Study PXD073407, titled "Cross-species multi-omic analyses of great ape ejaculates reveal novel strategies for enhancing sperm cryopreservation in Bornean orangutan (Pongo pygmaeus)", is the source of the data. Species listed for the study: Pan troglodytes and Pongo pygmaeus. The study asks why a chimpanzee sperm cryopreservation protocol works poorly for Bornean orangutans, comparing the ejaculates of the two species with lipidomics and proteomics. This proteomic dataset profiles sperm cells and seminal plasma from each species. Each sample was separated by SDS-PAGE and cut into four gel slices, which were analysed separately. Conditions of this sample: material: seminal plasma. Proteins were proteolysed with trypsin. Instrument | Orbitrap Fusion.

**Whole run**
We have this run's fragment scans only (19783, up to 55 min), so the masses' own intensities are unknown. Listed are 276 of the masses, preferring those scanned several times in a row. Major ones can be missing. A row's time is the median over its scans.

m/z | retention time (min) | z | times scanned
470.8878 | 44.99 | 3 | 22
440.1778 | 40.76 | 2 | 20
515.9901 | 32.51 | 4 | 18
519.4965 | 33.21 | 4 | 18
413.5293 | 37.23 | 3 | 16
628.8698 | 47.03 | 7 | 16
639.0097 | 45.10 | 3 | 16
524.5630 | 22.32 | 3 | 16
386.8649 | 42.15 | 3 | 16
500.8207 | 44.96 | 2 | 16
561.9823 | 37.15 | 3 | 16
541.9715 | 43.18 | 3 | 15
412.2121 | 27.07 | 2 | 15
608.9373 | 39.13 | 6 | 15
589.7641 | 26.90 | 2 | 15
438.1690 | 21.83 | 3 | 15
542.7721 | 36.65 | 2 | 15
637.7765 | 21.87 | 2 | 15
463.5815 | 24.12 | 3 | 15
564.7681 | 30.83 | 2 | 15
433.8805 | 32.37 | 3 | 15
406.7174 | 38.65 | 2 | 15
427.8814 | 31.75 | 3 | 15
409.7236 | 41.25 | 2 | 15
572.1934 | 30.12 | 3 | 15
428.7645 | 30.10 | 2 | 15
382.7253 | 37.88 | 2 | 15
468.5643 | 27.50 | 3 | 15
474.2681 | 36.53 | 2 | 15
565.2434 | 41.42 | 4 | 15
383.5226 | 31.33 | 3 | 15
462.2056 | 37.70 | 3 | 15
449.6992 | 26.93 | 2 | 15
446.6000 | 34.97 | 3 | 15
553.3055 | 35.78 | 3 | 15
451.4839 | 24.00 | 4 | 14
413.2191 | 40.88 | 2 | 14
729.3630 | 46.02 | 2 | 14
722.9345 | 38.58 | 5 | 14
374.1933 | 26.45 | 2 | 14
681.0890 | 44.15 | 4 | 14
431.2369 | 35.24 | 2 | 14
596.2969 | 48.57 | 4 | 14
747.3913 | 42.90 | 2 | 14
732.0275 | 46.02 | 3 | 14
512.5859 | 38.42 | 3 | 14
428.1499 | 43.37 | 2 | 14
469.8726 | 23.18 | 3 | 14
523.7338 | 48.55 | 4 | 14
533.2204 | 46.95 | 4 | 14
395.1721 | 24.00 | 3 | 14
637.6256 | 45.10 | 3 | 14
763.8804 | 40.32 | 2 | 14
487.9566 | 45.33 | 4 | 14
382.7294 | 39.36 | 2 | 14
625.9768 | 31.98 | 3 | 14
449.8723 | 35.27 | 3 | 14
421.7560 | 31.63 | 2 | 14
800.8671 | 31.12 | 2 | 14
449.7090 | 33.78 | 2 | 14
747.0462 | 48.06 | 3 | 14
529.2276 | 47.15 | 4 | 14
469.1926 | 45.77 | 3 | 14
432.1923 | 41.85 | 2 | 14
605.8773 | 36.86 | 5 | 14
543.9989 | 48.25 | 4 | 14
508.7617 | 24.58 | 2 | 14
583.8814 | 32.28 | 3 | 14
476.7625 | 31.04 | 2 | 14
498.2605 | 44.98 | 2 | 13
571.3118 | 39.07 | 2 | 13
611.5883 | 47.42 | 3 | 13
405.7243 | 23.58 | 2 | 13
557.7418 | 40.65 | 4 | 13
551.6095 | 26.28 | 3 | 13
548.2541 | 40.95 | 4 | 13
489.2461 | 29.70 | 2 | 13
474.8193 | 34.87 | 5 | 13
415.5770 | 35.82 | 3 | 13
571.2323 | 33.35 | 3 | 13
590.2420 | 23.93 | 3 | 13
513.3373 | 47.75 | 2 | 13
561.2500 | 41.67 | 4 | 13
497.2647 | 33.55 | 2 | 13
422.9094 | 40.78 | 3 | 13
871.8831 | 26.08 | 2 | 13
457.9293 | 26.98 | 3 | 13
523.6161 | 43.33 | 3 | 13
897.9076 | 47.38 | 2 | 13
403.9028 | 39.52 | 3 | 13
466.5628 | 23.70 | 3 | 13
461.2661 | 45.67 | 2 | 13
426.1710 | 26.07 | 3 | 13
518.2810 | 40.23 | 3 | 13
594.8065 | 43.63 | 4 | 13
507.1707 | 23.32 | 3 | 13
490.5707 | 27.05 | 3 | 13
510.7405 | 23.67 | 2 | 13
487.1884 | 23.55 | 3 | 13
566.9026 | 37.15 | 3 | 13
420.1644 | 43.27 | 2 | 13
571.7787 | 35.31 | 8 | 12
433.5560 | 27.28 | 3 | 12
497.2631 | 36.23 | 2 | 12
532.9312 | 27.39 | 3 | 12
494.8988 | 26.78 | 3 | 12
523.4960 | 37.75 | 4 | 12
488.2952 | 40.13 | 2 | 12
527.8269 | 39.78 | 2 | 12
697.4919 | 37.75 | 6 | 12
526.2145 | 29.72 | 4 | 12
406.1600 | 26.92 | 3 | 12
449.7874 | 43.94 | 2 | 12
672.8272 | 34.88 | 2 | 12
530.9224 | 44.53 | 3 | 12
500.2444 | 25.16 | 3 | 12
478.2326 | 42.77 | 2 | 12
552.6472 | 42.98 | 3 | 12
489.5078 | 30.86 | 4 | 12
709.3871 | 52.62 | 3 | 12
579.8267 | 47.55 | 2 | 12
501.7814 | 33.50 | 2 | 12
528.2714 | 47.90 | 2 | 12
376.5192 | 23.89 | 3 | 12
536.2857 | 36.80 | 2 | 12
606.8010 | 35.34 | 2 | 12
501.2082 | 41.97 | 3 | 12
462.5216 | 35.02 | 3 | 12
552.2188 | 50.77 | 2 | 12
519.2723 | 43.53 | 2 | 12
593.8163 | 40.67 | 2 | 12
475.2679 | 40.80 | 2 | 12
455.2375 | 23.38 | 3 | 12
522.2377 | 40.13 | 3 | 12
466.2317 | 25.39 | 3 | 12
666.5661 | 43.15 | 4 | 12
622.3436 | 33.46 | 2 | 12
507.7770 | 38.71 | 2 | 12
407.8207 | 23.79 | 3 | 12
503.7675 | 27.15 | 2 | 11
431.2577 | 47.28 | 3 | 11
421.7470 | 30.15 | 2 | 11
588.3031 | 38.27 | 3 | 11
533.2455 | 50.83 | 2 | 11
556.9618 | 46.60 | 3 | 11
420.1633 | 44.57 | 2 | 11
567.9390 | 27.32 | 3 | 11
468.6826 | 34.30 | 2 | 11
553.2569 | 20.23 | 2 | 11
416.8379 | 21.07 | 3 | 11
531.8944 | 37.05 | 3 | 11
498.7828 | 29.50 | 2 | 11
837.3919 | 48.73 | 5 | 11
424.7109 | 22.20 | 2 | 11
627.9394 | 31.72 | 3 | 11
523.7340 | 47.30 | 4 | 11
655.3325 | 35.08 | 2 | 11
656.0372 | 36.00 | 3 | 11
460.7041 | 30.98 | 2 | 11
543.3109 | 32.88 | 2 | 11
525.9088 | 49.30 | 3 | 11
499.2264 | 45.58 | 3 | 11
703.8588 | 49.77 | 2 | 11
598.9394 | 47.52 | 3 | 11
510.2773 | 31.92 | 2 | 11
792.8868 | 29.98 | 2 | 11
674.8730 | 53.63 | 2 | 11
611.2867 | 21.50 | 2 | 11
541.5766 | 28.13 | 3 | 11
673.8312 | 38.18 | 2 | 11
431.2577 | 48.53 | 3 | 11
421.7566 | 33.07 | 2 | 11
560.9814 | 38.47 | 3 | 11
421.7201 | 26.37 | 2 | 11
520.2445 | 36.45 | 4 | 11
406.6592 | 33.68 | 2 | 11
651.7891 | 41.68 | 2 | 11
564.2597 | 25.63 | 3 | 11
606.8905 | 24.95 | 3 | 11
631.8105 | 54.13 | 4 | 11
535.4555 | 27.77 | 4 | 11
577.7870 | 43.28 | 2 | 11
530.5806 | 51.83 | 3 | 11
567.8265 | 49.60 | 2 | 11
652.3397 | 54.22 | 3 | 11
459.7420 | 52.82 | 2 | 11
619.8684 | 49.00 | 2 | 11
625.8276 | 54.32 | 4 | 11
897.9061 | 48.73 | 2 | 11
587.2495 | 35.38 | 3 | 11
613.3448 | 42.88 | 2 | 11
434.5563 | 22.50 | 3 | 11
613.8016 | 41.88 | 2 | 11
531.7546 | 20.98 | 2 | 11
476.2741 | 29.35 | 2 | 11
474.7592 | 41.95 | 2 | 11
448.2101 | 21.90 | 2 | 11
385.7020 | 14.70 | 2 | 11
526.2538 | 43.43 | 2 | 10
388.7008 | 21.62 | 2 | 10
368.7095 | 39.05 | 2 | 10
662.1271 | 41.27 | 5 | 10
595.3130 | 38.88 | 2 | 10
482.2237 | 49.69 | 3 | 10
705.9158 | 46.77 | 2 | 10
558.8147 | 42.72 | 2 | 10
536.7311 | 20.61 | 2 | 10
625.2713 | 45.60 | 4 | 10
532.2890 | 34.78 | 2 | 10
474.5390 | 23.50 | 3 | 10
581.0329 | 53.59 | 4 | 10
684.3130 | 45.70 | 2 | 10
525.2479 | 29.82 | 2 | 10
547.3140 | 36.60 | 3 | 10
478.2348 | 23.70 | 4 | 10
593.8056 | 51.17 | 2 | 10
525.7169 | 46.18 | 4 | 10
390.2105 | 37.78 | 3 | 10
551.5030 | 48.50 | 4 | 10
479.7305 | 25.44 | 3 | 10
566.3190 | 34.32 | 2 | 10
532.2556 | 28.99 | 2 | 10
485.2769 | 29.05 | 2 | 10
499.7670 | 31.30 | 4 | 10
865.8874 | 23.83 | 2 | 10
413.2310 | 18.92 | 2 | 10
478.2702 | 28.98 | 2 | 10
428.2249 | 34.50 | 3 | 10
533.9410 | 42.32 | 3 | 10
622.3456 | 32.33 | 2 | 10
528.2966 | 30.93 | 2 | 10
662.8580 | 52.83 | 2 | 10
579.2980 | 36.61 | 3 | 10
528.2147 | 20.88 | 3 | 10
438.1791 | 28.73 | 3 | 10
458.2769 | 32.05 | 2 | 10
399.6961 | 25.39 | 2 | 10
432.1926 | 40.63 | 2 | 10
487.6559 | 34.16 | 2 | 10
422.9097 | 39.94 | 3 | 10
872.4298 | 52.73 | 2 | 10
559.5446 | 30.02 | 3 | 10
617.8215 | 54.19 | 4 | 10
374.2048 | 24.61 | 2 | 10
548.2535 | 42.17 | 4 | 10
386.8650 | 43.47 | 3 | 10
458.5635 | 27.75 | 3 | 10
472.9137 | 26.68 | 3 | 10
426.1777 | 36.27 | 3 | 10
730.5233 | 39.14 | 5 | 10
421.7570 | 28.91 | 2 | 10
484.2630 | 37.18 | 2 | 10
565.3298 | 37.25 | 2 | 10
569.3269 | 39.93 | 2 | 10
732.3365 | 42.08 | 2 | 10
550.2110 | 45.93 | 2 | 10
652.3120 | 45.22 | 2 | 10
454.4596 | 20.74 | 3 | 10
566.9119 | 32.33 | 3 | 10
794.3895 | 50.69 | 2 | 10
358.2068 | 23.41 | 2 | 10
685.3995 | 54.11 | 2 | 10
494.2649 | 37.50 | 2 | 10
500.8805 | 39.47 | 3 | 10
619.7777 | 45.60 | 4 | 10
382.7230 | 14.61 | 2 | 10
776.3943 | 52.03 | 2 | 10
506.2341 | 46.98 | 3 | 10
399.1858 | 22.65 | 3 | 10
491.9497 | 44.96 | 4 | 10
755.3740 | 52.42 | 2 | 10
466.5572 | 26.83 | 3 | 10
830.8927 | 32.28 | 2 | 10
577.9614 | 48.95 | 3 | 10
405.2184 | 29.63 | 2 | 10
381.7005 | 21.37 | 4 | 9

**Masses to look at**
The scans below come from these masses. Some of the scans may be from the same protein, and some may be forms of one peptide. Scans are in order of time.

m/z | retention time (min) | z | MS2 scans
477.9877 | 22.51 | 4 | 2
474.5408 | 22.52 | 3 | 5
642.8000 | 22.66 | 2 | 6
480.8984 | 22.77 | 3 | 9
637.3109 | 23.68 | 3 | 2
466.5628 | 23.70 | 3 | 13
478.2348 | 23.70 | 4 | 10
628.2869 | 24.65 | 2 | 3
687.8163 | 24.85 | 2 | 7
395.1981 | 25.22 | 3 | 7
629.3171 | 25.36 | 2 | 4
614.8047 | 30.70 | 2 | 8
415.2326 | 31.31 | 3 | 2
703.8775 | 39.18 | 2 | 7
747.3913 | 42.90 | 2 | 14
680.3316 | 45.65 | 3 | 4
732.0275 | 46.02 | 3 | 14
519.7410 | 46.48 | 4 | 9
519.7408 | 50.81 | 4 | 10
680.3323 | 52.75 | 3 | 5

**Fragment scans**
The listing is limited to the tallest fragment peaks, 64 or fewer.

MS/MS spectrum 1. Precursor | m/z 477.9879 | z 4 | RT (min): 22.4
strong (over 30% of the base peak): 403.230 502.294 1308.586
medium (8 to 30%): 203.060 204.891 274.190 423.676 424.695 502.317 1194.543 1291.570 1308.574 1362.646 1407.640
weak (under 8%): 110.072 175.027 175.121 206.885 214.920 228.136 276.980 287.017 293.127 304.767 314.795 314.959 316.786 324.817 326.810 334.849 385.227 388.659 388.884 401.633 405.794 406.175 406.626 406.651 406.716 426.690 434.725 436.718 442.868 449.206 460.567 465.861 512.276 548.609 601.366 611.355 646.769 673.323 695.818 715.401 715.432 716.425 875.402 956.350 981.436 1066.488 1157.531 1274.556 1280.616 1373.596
Peptide call: NSHQNKGHYQNVVEVR - 90%
Annotation: y1+ (175.12), y2+ (274.19), y3+ (403.23), y4+ (502.29), y5+ (601.37), y6+ (715.40), b9+ (1066.49), b10+ (1194.54), b11+ (1308.59), b12+ (1407.64), b11-NH3+ (1291.57), b12-NH3++ (695.82), internal YQN (406.18), immonium H (110.07)

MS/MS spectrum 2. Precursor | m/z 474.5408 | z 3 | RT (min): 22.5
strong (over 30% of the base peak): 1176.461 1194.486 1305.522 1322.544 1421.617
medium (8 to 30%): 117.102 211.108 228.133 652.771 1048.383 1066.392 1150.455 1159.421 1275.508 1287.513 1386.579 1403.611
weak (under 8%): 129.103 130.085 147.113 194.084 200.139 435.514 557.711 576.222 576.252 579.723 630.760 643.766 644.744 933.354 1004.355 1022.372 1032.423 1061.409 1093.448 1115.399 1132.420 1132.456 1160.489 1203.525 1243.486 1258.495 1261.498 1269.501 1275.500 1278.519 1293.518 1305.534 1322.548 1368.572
Peptide call: unassigned

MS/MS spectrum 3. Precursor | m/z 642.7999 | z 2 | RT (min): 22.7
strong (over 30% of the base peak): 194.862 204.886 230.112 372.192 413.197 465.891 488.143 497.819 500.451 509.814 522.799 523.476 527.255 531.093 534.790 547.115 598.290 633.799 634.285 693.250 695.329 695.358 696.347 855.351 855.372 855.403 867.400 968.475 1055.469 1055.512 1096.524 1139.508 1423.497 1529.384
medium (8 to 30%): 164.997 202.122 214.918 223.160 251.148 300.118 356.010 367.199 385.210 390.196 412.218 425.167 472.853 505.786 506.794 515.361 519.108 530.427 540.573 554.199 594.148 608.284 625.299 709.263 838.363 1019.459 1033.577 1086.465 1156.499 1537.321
Peptide call: QTSLC(cam)PAHQDK - 99%
Annotation: y3+ (390.20), y4+ (527.26), y5+ (598.29), y7+ (855.37), b2+ (230.11), y3-H2O+ (372.19), y10-NH3+ (1139.51), b3-NH3+ (300.12), b4-H2O+ (412.22), b4-NH3+ (413.20), a2+ (202.12), parent-H2O++ (633.80), parent-NH3++ (634.29)

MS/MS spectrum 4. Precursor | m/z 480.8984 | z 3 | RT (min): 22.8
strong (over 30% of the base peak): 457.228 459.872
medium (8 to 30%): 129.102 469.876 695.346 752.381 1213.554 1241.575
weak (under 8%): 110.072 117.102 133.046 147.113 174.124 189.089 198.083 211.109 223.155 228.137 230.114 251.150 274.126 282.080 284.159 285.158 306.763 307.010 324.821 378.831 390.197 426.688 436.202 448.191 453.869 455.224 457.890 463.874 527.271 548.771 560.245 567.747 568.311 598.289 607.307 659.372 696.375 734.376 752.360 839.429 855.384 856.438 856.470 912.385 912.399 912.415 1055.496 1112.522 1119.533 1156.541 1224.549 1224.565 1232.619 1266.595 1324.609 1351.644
Peptide call: (cam)-VQTSLC(cam)PAHQDK - 35%
Annotation: y1+ (147.11), y3+ (390.20), y5+ (598.29), y6+ (695.35), y7+ (855.38), y9+ (1055.50), y10+ (1156.54), b2+ (285.16), y11-H2O+ (1266.60), b4-H2O+ (455.22), b5-H2O+ (568.31), a1+ (129.10), immonium H (110.07)

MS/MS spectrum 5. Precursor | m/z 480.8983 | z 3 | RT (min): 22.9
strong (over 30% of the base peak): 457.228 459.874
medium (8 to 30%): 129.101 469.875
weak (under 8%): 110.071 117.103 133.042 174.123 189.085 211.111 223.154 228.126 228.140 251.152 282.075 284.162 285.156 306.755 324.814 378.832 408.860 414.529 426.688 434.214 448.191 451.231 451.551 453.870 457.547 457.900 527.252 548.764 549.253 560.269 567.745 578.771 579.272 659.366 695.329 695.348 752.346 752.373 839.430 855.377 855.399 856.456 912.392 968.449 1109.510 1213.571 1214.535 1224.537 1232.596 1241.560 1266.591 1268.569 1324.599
Peptide call: (cam)-VQTSLC(cam)PAHQDK - 35%
Annotation: y4+ (527.25), y6+ (695.35), y7+ (855.38), y8+ (968.45), y10++ (578.77), b2+ (285.16), y11-H2O+ (1266.59), a1+ (129.10), immonium H (110.07), immonium C(cam) (133.04), y10++ isotope (579.27)

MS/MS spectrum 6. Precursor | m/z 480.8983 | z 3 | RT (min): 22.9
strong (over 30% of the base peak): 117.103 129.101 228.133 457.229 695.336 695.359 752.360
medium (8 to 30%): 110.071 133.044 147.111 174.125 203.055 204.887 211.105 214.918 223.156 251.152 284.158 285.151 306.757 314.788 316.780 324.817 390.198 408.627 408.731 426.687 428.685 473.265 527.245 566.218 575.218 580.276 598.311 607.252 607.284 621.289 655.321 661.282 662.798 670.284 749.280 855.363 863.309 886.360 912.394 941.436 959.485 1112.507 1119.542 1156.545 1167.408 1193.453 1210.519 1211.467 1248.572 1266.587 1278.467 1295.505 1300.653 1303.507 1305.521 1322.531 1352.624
Peptide call: VQTSLC(cam)PAH(cam)QDK - 55%
Annotation: y1+ (147.11), y3+ (390.20), y5+ (655.32), y6+ (752.36), y7+ (912.39), y9+ (1112.51), y10++ (607.28), b2+ (228.13), y1-H2O+ (129.10), y11-NH3++ (662.80), b2-NH3+ (211.11), immonium H (110.07), immonium C(cam) (133.04)

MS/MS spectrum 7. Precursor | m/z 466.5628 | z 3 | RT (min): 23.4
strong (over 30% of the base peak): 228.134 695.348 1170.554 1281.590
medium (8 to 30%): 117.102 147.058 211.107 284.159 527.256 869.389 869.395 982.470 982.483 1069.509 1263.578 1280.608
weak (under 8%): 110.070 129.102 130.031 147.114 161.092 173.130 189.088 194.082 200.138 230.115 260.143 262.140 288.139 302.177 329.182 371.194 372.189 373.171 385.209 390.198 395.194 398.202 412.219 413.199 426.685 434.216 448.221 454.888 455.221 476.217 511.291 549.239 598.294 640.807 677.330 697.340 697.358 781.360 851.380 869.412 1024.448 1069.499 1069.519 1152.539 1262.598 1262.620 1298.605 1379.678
Against scan 3, this peptide measures about 113.08 Da heavier. Recurring here: scan 3's y3+, y4+ and y5+.
Peptide call: VQTSLC(pam)PAHQDK - 90%
Annotation: y1+ (147.11), y2+ (262.14), y3+ (390.20), y4+ (527.26), y5+ (598.29), y6+ (695.35), y7+ (869.40), y8+ (982.48), y9+ (1069.51), y10+ (1170.55), y11+ (1298.61), b2+ (228.13), b3+ (329.18), y1-H2O+ (129.10), y3-H2O+ (372.19), y3-NH3+ (373.17), y6-H2O+ (677.33), y7-H2O+ (851.38), y7-NH3++ (426.69), y10-H2O+ (1152.54), y11-H2O+ (1280.61), y11-NH3+ (1281.59), y11-H2O++ (640.81), b2-NH3+ (211.11), b4-H2O+ (398.20), b5-H2O+ (511.29), a2+ (200.14), internal TS-CO (161.09), internal TS (189.09), internal QT (230.12), internal LC(pam)-CO (260.14), internal LC(pam) (288.14), internal PAHQ (434.22), internal TSLC(pam) (476.22), internal PAHQD (549.24), immonium H (110.07)

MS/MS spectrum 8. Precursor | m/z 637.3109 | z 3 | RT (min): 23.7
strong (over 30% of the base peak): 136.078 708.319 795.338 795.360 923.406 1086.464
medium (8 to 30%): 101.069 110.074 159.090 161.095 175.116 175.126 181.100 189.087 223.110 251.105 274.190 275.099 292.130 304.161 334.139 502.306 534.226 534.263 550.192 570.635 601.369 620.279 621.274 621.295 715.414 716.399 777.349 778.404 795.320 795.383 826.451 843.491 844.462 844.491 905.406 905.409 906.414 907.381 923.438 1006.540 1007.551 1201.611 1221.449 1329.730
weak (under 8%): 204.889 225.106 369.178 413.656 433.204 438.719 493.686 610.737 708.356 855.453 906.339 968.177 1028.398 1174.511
Relative to scan 1, this peptide measures about 0.99 Da heavier. Recurring here: scan 1's y1+, y2+, y4+ and y5+. Shifted by that mass: that scan's y6+ to 716.40.
Peptide call: NSHQNKGHYQN(deam)VVEVR - 50%; else NSHQNKGHYQ(deam)NVVEVR - 15%; else N(deam)SHQNKGHYQNVVEVR - 10%; else NSHQN(deam)KGHYQNVVEVR - 10%
The doubt is over which residue is modified.
Annotation under the best match: y1+ (175.12), y2+ (274.19), y4+ (502.31), y5+ (601.37), y6+ (716.40), y7+ (844.46), y10+ (1201.61), y7-H2O+ (826.45), immonium H (110.07), immonium Y (136.08)

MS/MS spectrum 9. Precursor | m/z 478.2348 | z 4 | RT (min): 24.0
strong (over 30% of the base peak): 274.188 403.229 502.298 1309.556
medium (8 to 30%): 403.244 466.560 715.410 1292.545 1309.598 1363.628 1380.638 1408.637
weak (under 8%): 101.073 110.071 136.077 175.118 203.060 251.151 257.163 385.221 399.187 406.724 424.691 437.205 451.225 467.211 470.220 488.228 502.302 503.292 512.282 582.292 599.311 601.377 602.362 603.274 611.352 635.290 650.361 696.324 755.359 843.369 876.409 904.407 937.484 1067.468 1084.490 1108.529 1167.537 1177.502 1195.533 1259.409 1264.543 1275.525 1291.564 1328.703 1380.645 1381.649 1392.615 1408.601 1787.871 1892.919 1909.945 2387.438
Against scan 1, the neutral mass is about 0.99 Da heavier. Shared peaks include scan 1's y1+, y2+, y3+, y4+, y5+ and y6+. Moved by the same mass: that scan's b9+ to 1067.47, b10+ to 1195.53, b11+ to 1309.56, b12+ to 1408.64.
Peptide call: N(deam)SHQNKGHYQNVVEVR - 75%; else NSHQN(deam)KGHYQNVVEVR - 15%; else NSHQ(deam)NKGHYQNVVEVR - 5%
The doubt is over which residue is modified.
Annotation under the best match: y1+ (175.12), y2+ (274.19), y3+ (403.23), y4+ (502.30), y5+ (601.38), y6+ (715.41), y11+ (1328.70), b8+ (904.41), b9+ (1067.47), b10+ (1195.53), b10+++ (399.19), b11+ (1309.56), b12+ (1408.64), b12+++ (470.22), y2-NH3+ (257.16), y3-H2O+ (385.22), b10-H2O+ (1177.50), b11-H2O+ (1291.56), b11-NH3+ (1292.55), a8+ (876.41), a10+ (1167.54), a12+ (1380.65), immonium H (110.07), immonium Y (136.08)

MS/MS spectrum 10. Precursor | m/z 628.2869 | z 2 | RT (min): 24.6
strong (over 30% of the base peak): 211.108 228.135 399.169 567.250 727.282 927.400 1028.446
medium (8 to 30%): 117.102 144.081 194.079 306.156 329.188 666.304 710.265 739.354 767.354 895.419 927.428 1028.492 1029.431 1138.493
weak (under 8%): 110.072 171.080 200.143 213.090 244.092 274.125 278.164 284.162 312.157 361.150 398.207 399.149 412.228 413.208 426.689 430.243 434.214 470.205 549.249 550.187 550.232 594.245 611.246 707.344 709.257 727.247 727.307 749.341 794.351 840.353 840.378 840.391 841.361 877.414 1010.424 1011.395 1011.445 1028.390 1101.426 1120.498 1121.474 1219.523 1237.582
Compared with scan 7, the neutral mass is about 142.11 Da lighter. Shared peaks include scan 7's b2+ and b3+. Shifted by that mass: scan 7's y7+ to 727.28 (y6+ here), y8+ to 840.38 (y7+ here), y9+ to 927.40 (y8+ here), y10+ to 1028.45 (y9+ here).
Peptide call: VQTSLC(cam)PAHQD - 99%
Annotation: y3+ (399.17), y4+ (470.21), y5+ (567.25), y6+ (727.28), y7+ (840.38), y8+ (927.40), y9+ (1028.45), b2+ (228.14), b3+ (329.19), y2-H2O+ (244.09), y5-H2O+ (549.25), y5-NH3+ (550.23), y6-NH3+ (710.27), y9-H2O+ (1010.42), y10-H2O+ (1138.49), b2-NH3+ (211.11), b3-NH3+ (312.16), b4-H2O+ (398.21), b8-NH3+ (840.39), a2+ (200.14), internal PAH (306.16), internal PAHQ (434.21), immonium H (110.07)

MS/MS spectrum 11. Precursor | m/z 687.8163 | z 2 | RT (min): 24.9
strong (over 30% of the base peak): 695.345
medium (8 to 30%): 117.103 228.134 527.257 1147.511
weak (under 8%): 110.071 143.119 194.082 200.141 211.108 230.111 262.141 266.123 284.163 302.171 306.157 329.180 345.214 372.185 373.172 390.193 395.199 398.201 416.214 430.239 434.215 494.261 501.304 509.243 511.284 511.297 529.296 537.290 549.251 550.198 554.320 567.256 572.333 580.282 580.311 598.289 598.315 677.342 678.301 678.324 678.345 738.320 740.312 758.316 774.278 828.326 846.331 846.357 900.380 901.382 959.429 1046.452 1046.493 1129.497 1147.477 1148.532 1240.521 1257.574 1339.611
Against scan 7, the neutral mass is about 23.05 Da lighter. Shared peaks include scan 7's b2+, b3+, y2+, y3+, y4+, y5+ and y6+. Moved by the same mass: that scan's y7+ to 846.33, y8+ to 959.43, y9+ to 1046.45, y10+ to 1147.51.
Peptide call: VQTSLC(triox)PAHQDK - 90%
Annotation: y2+ (262.14), y3+ (390.19), y4+ (527.26), y5+ (598.29), y6+ (695.35), y7+ (846.33), y8+ (959.43), y9+ (1046.45), y10+ (1147.51), b2+ (228.13), b3+ (329.18), b4+ (416.21), b5+ (529.30), y3-H2O+ (372.19), y3-NH3+ (373.17), y4-H2O+ (509.24), y5-H2O+ (580.28), y6-H2O+ (677.34), y6-NH3+ (678.32), y7-H2O+ (828.33), y10-H2O+ (1129.50), b2-NH3+ (211.11), b4-H2O+ (398.20), b5-H2O+ (511.28), a2+ (200.14), a5+ (501.30), internal QT (230.11), internal HQ (266.12), internal TSL (302.17), internal PAH (306.16), internal PAHQ (434.22), immonium H (110.07)

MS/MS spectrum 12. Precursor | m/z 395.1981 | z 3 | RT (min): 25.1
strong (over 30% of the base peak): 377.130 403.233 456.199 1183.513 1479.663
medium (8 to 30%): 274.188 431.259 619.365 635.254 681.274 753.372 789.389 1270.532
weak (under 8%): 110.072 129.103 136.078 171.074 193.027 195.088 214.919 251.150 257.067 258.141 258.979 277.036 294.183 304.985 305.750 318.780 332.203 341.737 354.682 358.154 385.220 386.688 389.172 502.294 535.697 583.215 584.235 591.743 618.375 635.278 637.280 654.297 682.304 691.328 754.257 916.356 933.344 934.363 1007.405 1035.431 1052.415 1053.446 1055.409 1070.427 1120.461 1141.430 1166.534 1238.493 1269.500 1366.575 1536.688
Peptide call: GHYQN(-nh3)VVEVR - 30%; else GHYQ(-nh3)NVVEVR - 10%
The doubt is over which residue is modified.
Annotation under the best match: y2+ (274.19), y3+ (403.23), y4+ (502.29), b2+ (195.09), b3+ (358.15), b5+ (583.22), b6+ (682.30), y3-H2O+ (385.22), a6+ (654.30), immonium H (110.07), immonium Y (136.08)

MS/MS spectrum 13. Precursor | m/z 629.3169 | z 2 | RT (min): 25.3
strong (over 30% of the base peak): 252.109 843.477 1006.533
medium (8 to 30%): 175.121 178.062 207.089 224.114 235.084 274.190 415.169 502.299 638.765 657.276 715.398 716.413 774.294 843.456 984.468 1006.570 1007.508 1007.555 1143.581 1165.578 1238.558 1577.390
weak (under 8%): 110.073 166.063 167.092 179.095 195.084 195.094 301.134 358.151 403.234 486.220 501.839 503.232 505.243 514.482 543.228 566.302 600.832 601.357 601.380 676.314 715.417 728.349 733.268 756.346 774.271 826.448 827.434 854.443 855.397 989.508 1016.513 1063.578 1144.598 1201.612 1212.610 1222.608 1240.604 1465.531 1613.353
Against scan 1, the neutral mass is about 651.30 Da lighter. Recurring here: scan 1's y1+, y2+, y3+, y4+, y5+ and y6+. Moved by the same mass: scan 1's b10+ to 543.23 (b4+ here), b11+ to 657.28 (b5+ here), b12+ to 756.35 (b6+ here).
Peptide call: GH(cam)YQNVVEVR - 65%; else (cam)-GHYQNVVEVR - 20%
The doubt is over which residue is modified.
Annotation under the best match: y1+ (175.12), y2+ (274.19), y3+ (403.23), y4+ (502.30), y5+ (601.36), y6+ (715.42), y7+ (843.48), y8+ (1006.53), b2+ (252.11), b3+ (415.17), b4+ (543.23), b5+ (657.28), b6+ (756.35), b7+ (855.40), b8+ (984.47), y7-NH3+ (826.45), y8-NH3+ (989.51), a2+ (224.11), a6+ (728.35), internal H(cam)Y (358.15), internal YQNV (505.24), immonium H (110.07)

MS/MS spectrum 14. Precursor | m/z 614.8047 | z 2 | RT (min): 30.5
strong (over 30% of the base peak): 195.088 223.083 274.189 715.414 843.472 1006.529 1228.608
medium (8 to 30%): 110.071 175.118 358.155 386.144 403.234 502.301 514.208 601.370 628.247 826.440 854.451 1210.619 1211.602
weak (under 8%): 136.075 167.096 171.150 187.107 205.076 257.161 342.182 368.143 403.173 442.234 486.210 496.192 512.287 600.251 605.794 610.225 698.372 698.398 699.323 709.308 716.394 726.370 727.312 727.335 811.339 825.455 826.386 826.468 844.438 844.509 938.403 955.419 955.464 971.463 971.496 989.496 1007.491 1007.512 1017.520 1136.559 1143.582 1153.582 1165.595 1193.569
Relative to scan 1, this peptide measures about 680.33 Da lighter. The peaks in common include that scan's y1+, y2+, y3+, y4+, y5+ and y6+. Shifted by that mass: scan 1's b10+ to 514.21 (b4+ here), b11+ to 628.25 (b5+ here), b12+ to 727.31 (b6+ here).
Peptide call: (fo)-GHYQNVVEVR - 90%
Annotation: y1+ (175.12), y2+ (274.19), y3+ (403.23), y4+ (502.30), y5+ (601.37), y6+ (715.41), y7+ (843.47), y8+ (1006.53), y9+ (1143.58), b2+ (223.08), b3+ (386.14), b4+ (514.21), b5+ (628.25), b6+ (727.31), b7+ (826.39), b8+ (955.42), y2-NH3+ (257.16), y6-NH3+ (698.37), y7-H2O+ (825.46), y7-NH3+ (826.44), y8-NH3+ (989.50), b4-H2O+ (496.19), b5-H2O+ (610.23), b6-H2O+ (709.31), b8-NH3+ (938.40), a2+ (195.09), a3+ (358.16), a4+ (486.21), a5+ (600.25), a6+ (699.32), parent-H2O++ (605.79), parent+ (1228.61), immonium H (110.07), immonium Y (136.08)

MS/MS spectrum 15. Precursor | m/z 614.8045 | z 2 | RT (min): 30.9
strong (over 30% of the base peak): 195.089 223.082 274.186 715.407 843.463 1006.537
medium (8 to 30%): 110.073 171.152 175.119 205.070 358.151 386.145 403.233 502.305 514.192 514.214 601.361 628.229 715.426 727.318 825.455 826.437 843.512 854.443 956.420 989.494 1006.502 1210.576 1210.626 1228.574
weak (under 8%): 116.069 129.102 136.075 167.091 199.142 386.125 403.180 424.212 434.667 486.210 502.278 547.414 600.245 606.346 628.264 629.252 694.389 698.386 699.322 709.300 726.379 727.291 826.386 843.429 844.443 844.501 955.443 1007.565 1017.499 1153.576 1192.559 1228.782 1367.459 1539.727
The same precursor as scan 14 and at about the same time. Shared peaks include that scan's y1+, y2+, y3+, y4+, y5+, y6+, y7+ and y8+.
Peptide call: (fo)-GHYQNVVEVR - 90%
Annotation: y1+ (175.12), y2+ (274.19), y3+ (403.23), y4+ (502.31), y5+ (601.36), y6+ (715.41), y7+ (843.46), y8+ (1006.54), b2+ (223.08), b3+ (386.15), b4+ (514.21), b6+ (727.32), b7+ (826.39), b8+ (955.44), y6-NH3+ (698.39), y7-H2O+ (825.46), y7-NH3+ (826.44), y8-NH3+ (989.49), b2-H2O+ (205.07), b6-H2O+ (709.30), a2+ (195.09), a3+ (358.15), a4+ (486.21), a6+ (699.32), immonium H (110.07), immonium Y (136.08)

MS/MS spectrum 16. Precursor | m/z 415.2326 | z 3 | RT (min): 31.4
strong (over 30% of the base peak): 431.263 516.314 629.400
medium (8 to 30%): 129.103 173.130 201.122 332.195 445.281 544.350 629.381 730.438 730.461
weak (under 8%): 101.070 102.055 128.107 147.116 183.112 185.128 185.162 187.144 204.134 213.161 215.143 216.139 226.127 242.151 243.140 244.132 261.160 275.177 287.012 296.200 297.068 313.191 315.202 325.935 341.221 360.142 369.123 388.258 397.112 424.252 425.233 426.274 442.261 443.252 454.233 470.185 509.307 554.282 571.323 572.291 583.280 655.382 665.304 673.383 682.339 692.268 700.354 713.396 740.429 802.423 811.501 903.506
Peptide call: VLQTEELVANK - 99%
Annotation: y1+ (147.12), y2+ (261.16), y3+ (332.20), y4+ (431.26), y4++ (216.14), y5+ (544.35), y6+ (673.38), y7+ (802.42), b2+ (213.16), b3+ (341.22), b4+ (442.26), b6+ (700.35), y1-H2O+ (129.10), y2-NH3+ (244.13), y6-H2O+ (655.38), b4-H2O+ (424.25), b4-NH3+ (425.23), b5-NH3+ (554.28), b6-H2O+ (682.34), a2+ (185.16), internal TEE (360.14), immonium E (102.06)

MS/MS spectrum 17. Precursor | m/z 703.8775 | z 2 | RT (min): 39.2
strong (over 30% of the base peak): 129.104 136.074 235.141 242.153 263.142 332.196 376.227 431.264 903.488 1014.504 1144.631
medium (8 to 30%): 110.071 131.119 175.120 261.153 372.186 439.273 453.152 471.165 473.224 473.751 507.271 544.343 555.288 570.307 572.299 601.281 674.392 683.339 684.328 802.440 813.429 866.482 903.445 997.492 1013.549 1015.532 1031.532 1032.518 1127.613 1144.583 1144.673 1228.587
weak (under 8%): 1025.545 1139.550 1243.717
Compared with scan 16, this peptide measures about 163.06 Da heavier. The peaks in common include scan 16's y2+, y3+, y4+, y5+ and y7+. Shifted by that mass: scan 16's b2+ to 376.23 (b3+ here).
Peptide call: YVLQTEELVANK - 99%
Annotation: y2+ (261.15), y3+ (332.20), y4+ (431.26), y5+ (544.34), y7+ (802.44), y8+ (903.49), y9+ (1031.53), y10+ (1144.63), y11+ (1243.72), b2+ (263.14), b3+ (376.23), y1-H2O+ (129.10), y9-H2O+ (1013.55), y9-H2O++ (507.27), y10-NH3+ (1127.61), internal LQ (242.15), immonium Y (136.07)

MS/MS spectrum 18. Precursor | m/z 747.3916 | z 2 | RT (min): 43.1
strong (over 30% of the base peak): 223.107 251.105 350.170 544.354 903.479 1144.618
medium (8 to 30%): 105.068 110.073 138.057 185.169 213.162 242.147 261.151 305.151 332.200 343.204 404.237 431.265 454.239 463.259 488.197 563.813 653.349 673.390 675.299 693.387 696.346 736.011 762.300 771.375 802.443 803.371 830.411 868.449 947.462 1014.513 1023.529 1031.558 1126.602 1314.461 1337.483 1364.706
Relative to scan 17, this peptide measures about 87.03 Da heavier. Shared peaks include scan 17's y2+, y3+, y4+, y5+, y7+, y8+ and y10+. Shifted by that mass: scan 17's b2+ to 350.17 (b3+ here), b3+ to 463.26 (b4+ here).
Peptide call: SYVLQTEELVANK - 99%
Annotation: y2+ (261.15), y3+ (332.20), y4+ (431.27), y5+ (544.35), y6+ (673.39), y7+ (802.44), y8+ (903.48), y9+ (1031.56), y10+ (1144.62), b2+ (251.11), b3+ (350.17), b4+ (463.26), y9-NH3+ (1014.51), y10-H2O+ (1126.60), y10-H2O++ (563.81), a2+ (223.11), internal VL (213.16)

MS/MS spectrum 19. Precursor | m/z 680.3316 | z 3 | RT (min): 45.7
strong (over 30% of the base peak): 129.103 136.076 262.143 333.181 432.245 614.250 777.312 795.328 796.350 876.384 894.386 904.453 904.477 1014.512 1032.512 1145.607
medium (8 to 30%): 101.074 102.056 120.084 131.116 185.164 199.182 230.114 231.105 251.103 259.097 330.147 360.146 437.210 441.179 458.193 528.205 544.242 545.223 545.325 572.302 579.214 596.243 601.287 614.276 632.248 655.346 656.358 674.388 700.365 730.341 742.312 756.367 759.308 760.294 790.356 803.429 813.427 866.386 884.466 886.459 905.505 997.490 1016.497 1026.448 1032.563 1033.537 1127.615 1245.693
Peptide call: QGGSQSSYVLQTEELVAN(deam)K - 99%
Annotation: y2+ (262.14), y3+ (333.18), y4+ (432.25), y5+ (545.33), y7+ (803.43), y8+ (904.45), y9+ (1032.51), y10+ (1145.61), b4+ (330.15), b5+ (458.19), b6+ (545.22), b8+ (795.33), b9+ (894.39), y1-H2O+ (129.10), y6-H2O+ (656.36), y8-H2O+ (886.46), y9-H2O+ (1014.51), y10-H2O+ (1127.62), b5-NH3+ (441.18), b6-NH3+ (528.21), b7-H2O+ (614.25), b8-H2O+ (777.31), b9-H2O+ (876.38), internal QT (230.11), internal SY (251.10), immonium E (102.06), immonium Y (136.08)

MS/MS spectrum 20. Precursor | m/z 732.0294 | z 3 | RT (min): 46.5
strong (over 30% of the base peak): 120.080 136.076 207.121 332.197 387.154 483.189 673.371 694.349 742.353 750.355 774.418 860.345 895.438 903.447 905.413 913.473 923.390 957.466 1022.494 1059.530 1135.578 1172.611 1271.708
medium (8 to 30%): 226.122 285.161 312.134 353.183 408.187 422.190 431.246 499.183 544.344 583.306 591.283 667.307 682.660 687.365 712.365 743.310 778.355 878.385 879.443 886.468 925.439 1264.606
Peptide call: KQGGSQSSYVLQT(fo)EELVANK - 35%
Annotation: y3+ (332.20), y5+ (544.34), y9+ (1059.53), y10+ (1172.61), y11+ (1271.71), b10+ (1022.49), b11+ (1135.58), y8-H2O+ (913.47), y16-H2O++ (903.45), b2-H2O++ (120.08), b8-H2O+ (742.35), b9-H2O+ (905.41), internal QT(fo)E (387.15), immonium Y (136.08)

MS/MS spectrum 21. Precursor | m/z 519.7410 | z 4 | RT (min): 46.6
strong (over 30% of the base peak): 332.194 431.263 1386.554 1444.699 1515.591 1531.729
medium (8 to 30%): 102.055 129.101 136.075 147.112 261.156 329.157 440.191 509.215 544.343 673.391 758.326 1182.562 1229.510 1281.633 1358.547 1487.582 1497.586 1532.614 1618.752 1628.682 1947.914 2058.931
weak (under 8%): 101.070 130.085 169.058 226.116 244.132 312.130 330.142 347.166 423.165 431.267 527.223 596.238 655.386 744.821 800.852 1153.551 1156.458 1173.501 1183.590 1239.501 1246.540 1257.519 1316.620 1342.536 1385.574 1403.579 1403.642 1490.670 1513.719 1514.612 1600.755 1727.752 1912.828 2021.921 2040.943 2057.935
Relative to scan 18, this peptide measures about 582.17 Da heavier. Recurring here: scan 18's y2+, y3+, y4+, y5+ and y6+.
Peptide call: QGGSQSSYVLQTEELVANK + a calcium ion in place of two protons (+37.947 Da) (site open) - 90%
Annotation: y1+ (147.11), y2+ (261.16), y3+ (332.19), y4+ (431.26), y5+ (544.34), y6+ (673.39), y10+ (1182.56), y11+ (1281.63), y12+ (1444.70), y13+ (1531.73), y14+ (1618.75), y18+ (1947.91), b4+ (330.14), b13+ (1403.58), b14+ (1532.61), y1-H2O+ (129.10), y1-NH3+ (130.09), y2-NH3+ (244.13), y6-H2O+ (655.39), y13-H2O+ (1513.72), y14-H2O+ (1600.76), b2-NH3+ (169.06), b4-H2O+ (312.13), b5-H2O+ (440.19), b6-H2O+ (527.22), b13-H2O+ (1385.57), b13-NH3+ (1386.55), b14-H2O+ (1514.61), b14-NH3+ (1515.59), b15-NH3+ (1628.68), b16-NH3+ (1727.75), b18-NH3+ (1912.83), a1+ (101.07), immonium E (102.06), immonium Y (136.08)

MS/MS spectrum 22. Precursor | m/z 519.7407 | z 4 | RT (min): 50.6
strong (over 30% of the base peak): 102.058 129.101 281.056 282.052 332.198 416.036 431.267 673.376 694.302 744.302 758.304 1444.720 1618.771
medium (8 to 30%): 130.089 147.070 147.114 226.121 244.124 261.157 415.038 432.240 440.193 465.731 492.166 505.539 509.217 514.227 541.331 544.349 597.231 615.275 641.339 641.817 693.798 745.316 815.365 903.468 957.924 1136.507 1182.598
The same precursor as scan 21, but 4 min later. A modification may sit on another residue here, which would move the fragments between the two sites. The peaks in common include scan 21's y1+, y2+, y3+, y4+, y5+, y6+, y12+ and y14+.
Peptide call: QGGSQSSYVLQTEELVANK plus a potassium ion in place of a proton (+37.956 Da), site not determined - 90%
Annotation: y1+ (147.11), y2+ (261.16), y3+ (332.20), y4+ (431.27), y5+ (544.35), y6+ (673.38), y10+ (1182.60), y11++ (641.34), y12+ (1444.72), y14+ (1618.77), y1-NH3+ (130.09), y2-NH3+ (244.12), b5-H2O+ (440.19)

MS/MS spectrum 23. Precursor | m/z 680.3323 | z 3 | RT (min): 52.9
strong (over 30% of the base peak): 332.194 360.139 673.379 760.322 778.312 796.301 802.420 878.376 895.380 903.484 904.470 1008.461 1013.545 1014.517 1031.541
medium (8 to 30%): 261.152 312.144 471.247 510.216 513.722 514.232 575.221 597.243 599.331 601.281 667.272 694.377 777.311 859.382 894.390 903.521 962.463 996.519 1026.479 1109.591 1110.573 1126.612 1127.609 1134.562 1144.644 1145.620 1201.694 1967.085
Relative to scan 22, this peptide measures about 36.96 Da lighter. Recurring here: scan 22's y2+, y3+ and y6+.
Peptide call: Q(deam)GGSQSSYVLQTEELVANK - 60%; else QGGSQ(deam)SSYVLQTEELVANK - 25%
The doubt is over which residue is modified.
Annotation under the best match: y2+ (261.15), y3+ (332.19), y6+ (673.38), y7+ (802.42), y8+ (903.48), y9+ (1031.54), b8+ (796.30), b9+ (895.38), b10+ (1008.46), y9-H2O+ (1013.55), y9-NH3+ (1014.52), y10-H2O+ (1126.61), y10-NH3+ (1127.61), b8-H2O+ (778.31), internal TEE (360.14), internal EELV (471.25)

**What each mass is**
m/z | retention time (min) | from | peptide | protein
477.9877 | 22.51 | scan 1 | NSHQNKGHYQNVVEVR | SEMG1
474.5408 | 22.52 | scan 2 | unknown | -
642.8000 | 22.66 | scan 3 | QTSLC(cam)PAHQDK | SEMG1
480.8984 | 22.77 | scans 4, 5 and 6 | VQTSLC(cam)PAH(cam)QDK (uncertain) | SEMG1, if the peptide is right
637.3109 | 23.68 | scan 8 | NSHQNKGHYQN(deam)VVEVR (site uncertain) | SEMG1
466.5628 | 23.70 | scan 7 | VQTSLC(pam)PAHQDK | SEMG1
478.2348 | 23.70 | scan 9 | N(deam)SHQNKGHYQNVVEVR (site uncertain) | SEMG1
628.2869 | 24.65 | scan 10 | VQTSLC(cam)PAHQD | SEMG1
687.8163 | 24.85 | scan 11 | VQTSLC(triox)PAHQDK | SEMG1
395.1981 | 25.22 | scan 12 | GHYQN(-nh3)VVEVR (only a guess) | SEMG1, if the peptide is right
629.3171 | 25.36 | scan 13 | GH(cam)YQNVVEVR (site uncertain) | SEMG1
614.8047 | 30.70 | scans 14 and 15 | (fo)-GHYQNVVEVR | SEMG1
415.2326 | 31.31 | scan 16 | VLQTEELVANK | SEMG1
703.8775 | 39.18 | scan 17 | YVLQTEELVANK | SEMG1
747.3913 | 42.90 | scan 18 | SYVLQTEELVANK | SEMG1
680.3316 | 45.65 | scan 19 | QGGSQSSYVLQTEELVAN(deam)K | SEMG1
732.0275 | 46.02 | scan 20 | KQGGSQSSYVLQT(fo)EELVANK (only a guess) | SEMG1, if the peptide is right
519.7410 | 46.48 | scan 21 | QGGSQSSYVLQTEELVANK plus a calcium ion in place of two protons (+37.947 Da), site not determined | SEMG1
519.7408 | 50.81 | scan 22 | QGGSQSSYVLQTEELVANK with a potassium ion in place of a proton (+37.956 Da) (unlocalised) | SEMG1
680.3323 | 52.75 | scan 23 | Q(deam)GGSQSSYVLQTEELVANK (site uncertain) | SEMG1

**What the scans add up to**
- Scans 1, 3, 7, 8, 9, 10, 11, 13, 14, 15, 16, 17, 18, 19, 21, 22 and 23: 9 peptides of Semenogelin I isoform a preproprotein (SEMG1, A4K2P2). These scans cover residues 187-205, 212-227 and 234-245 of its 702 residues. Scans 4, 5, 6, 12 and 20 may belong here too.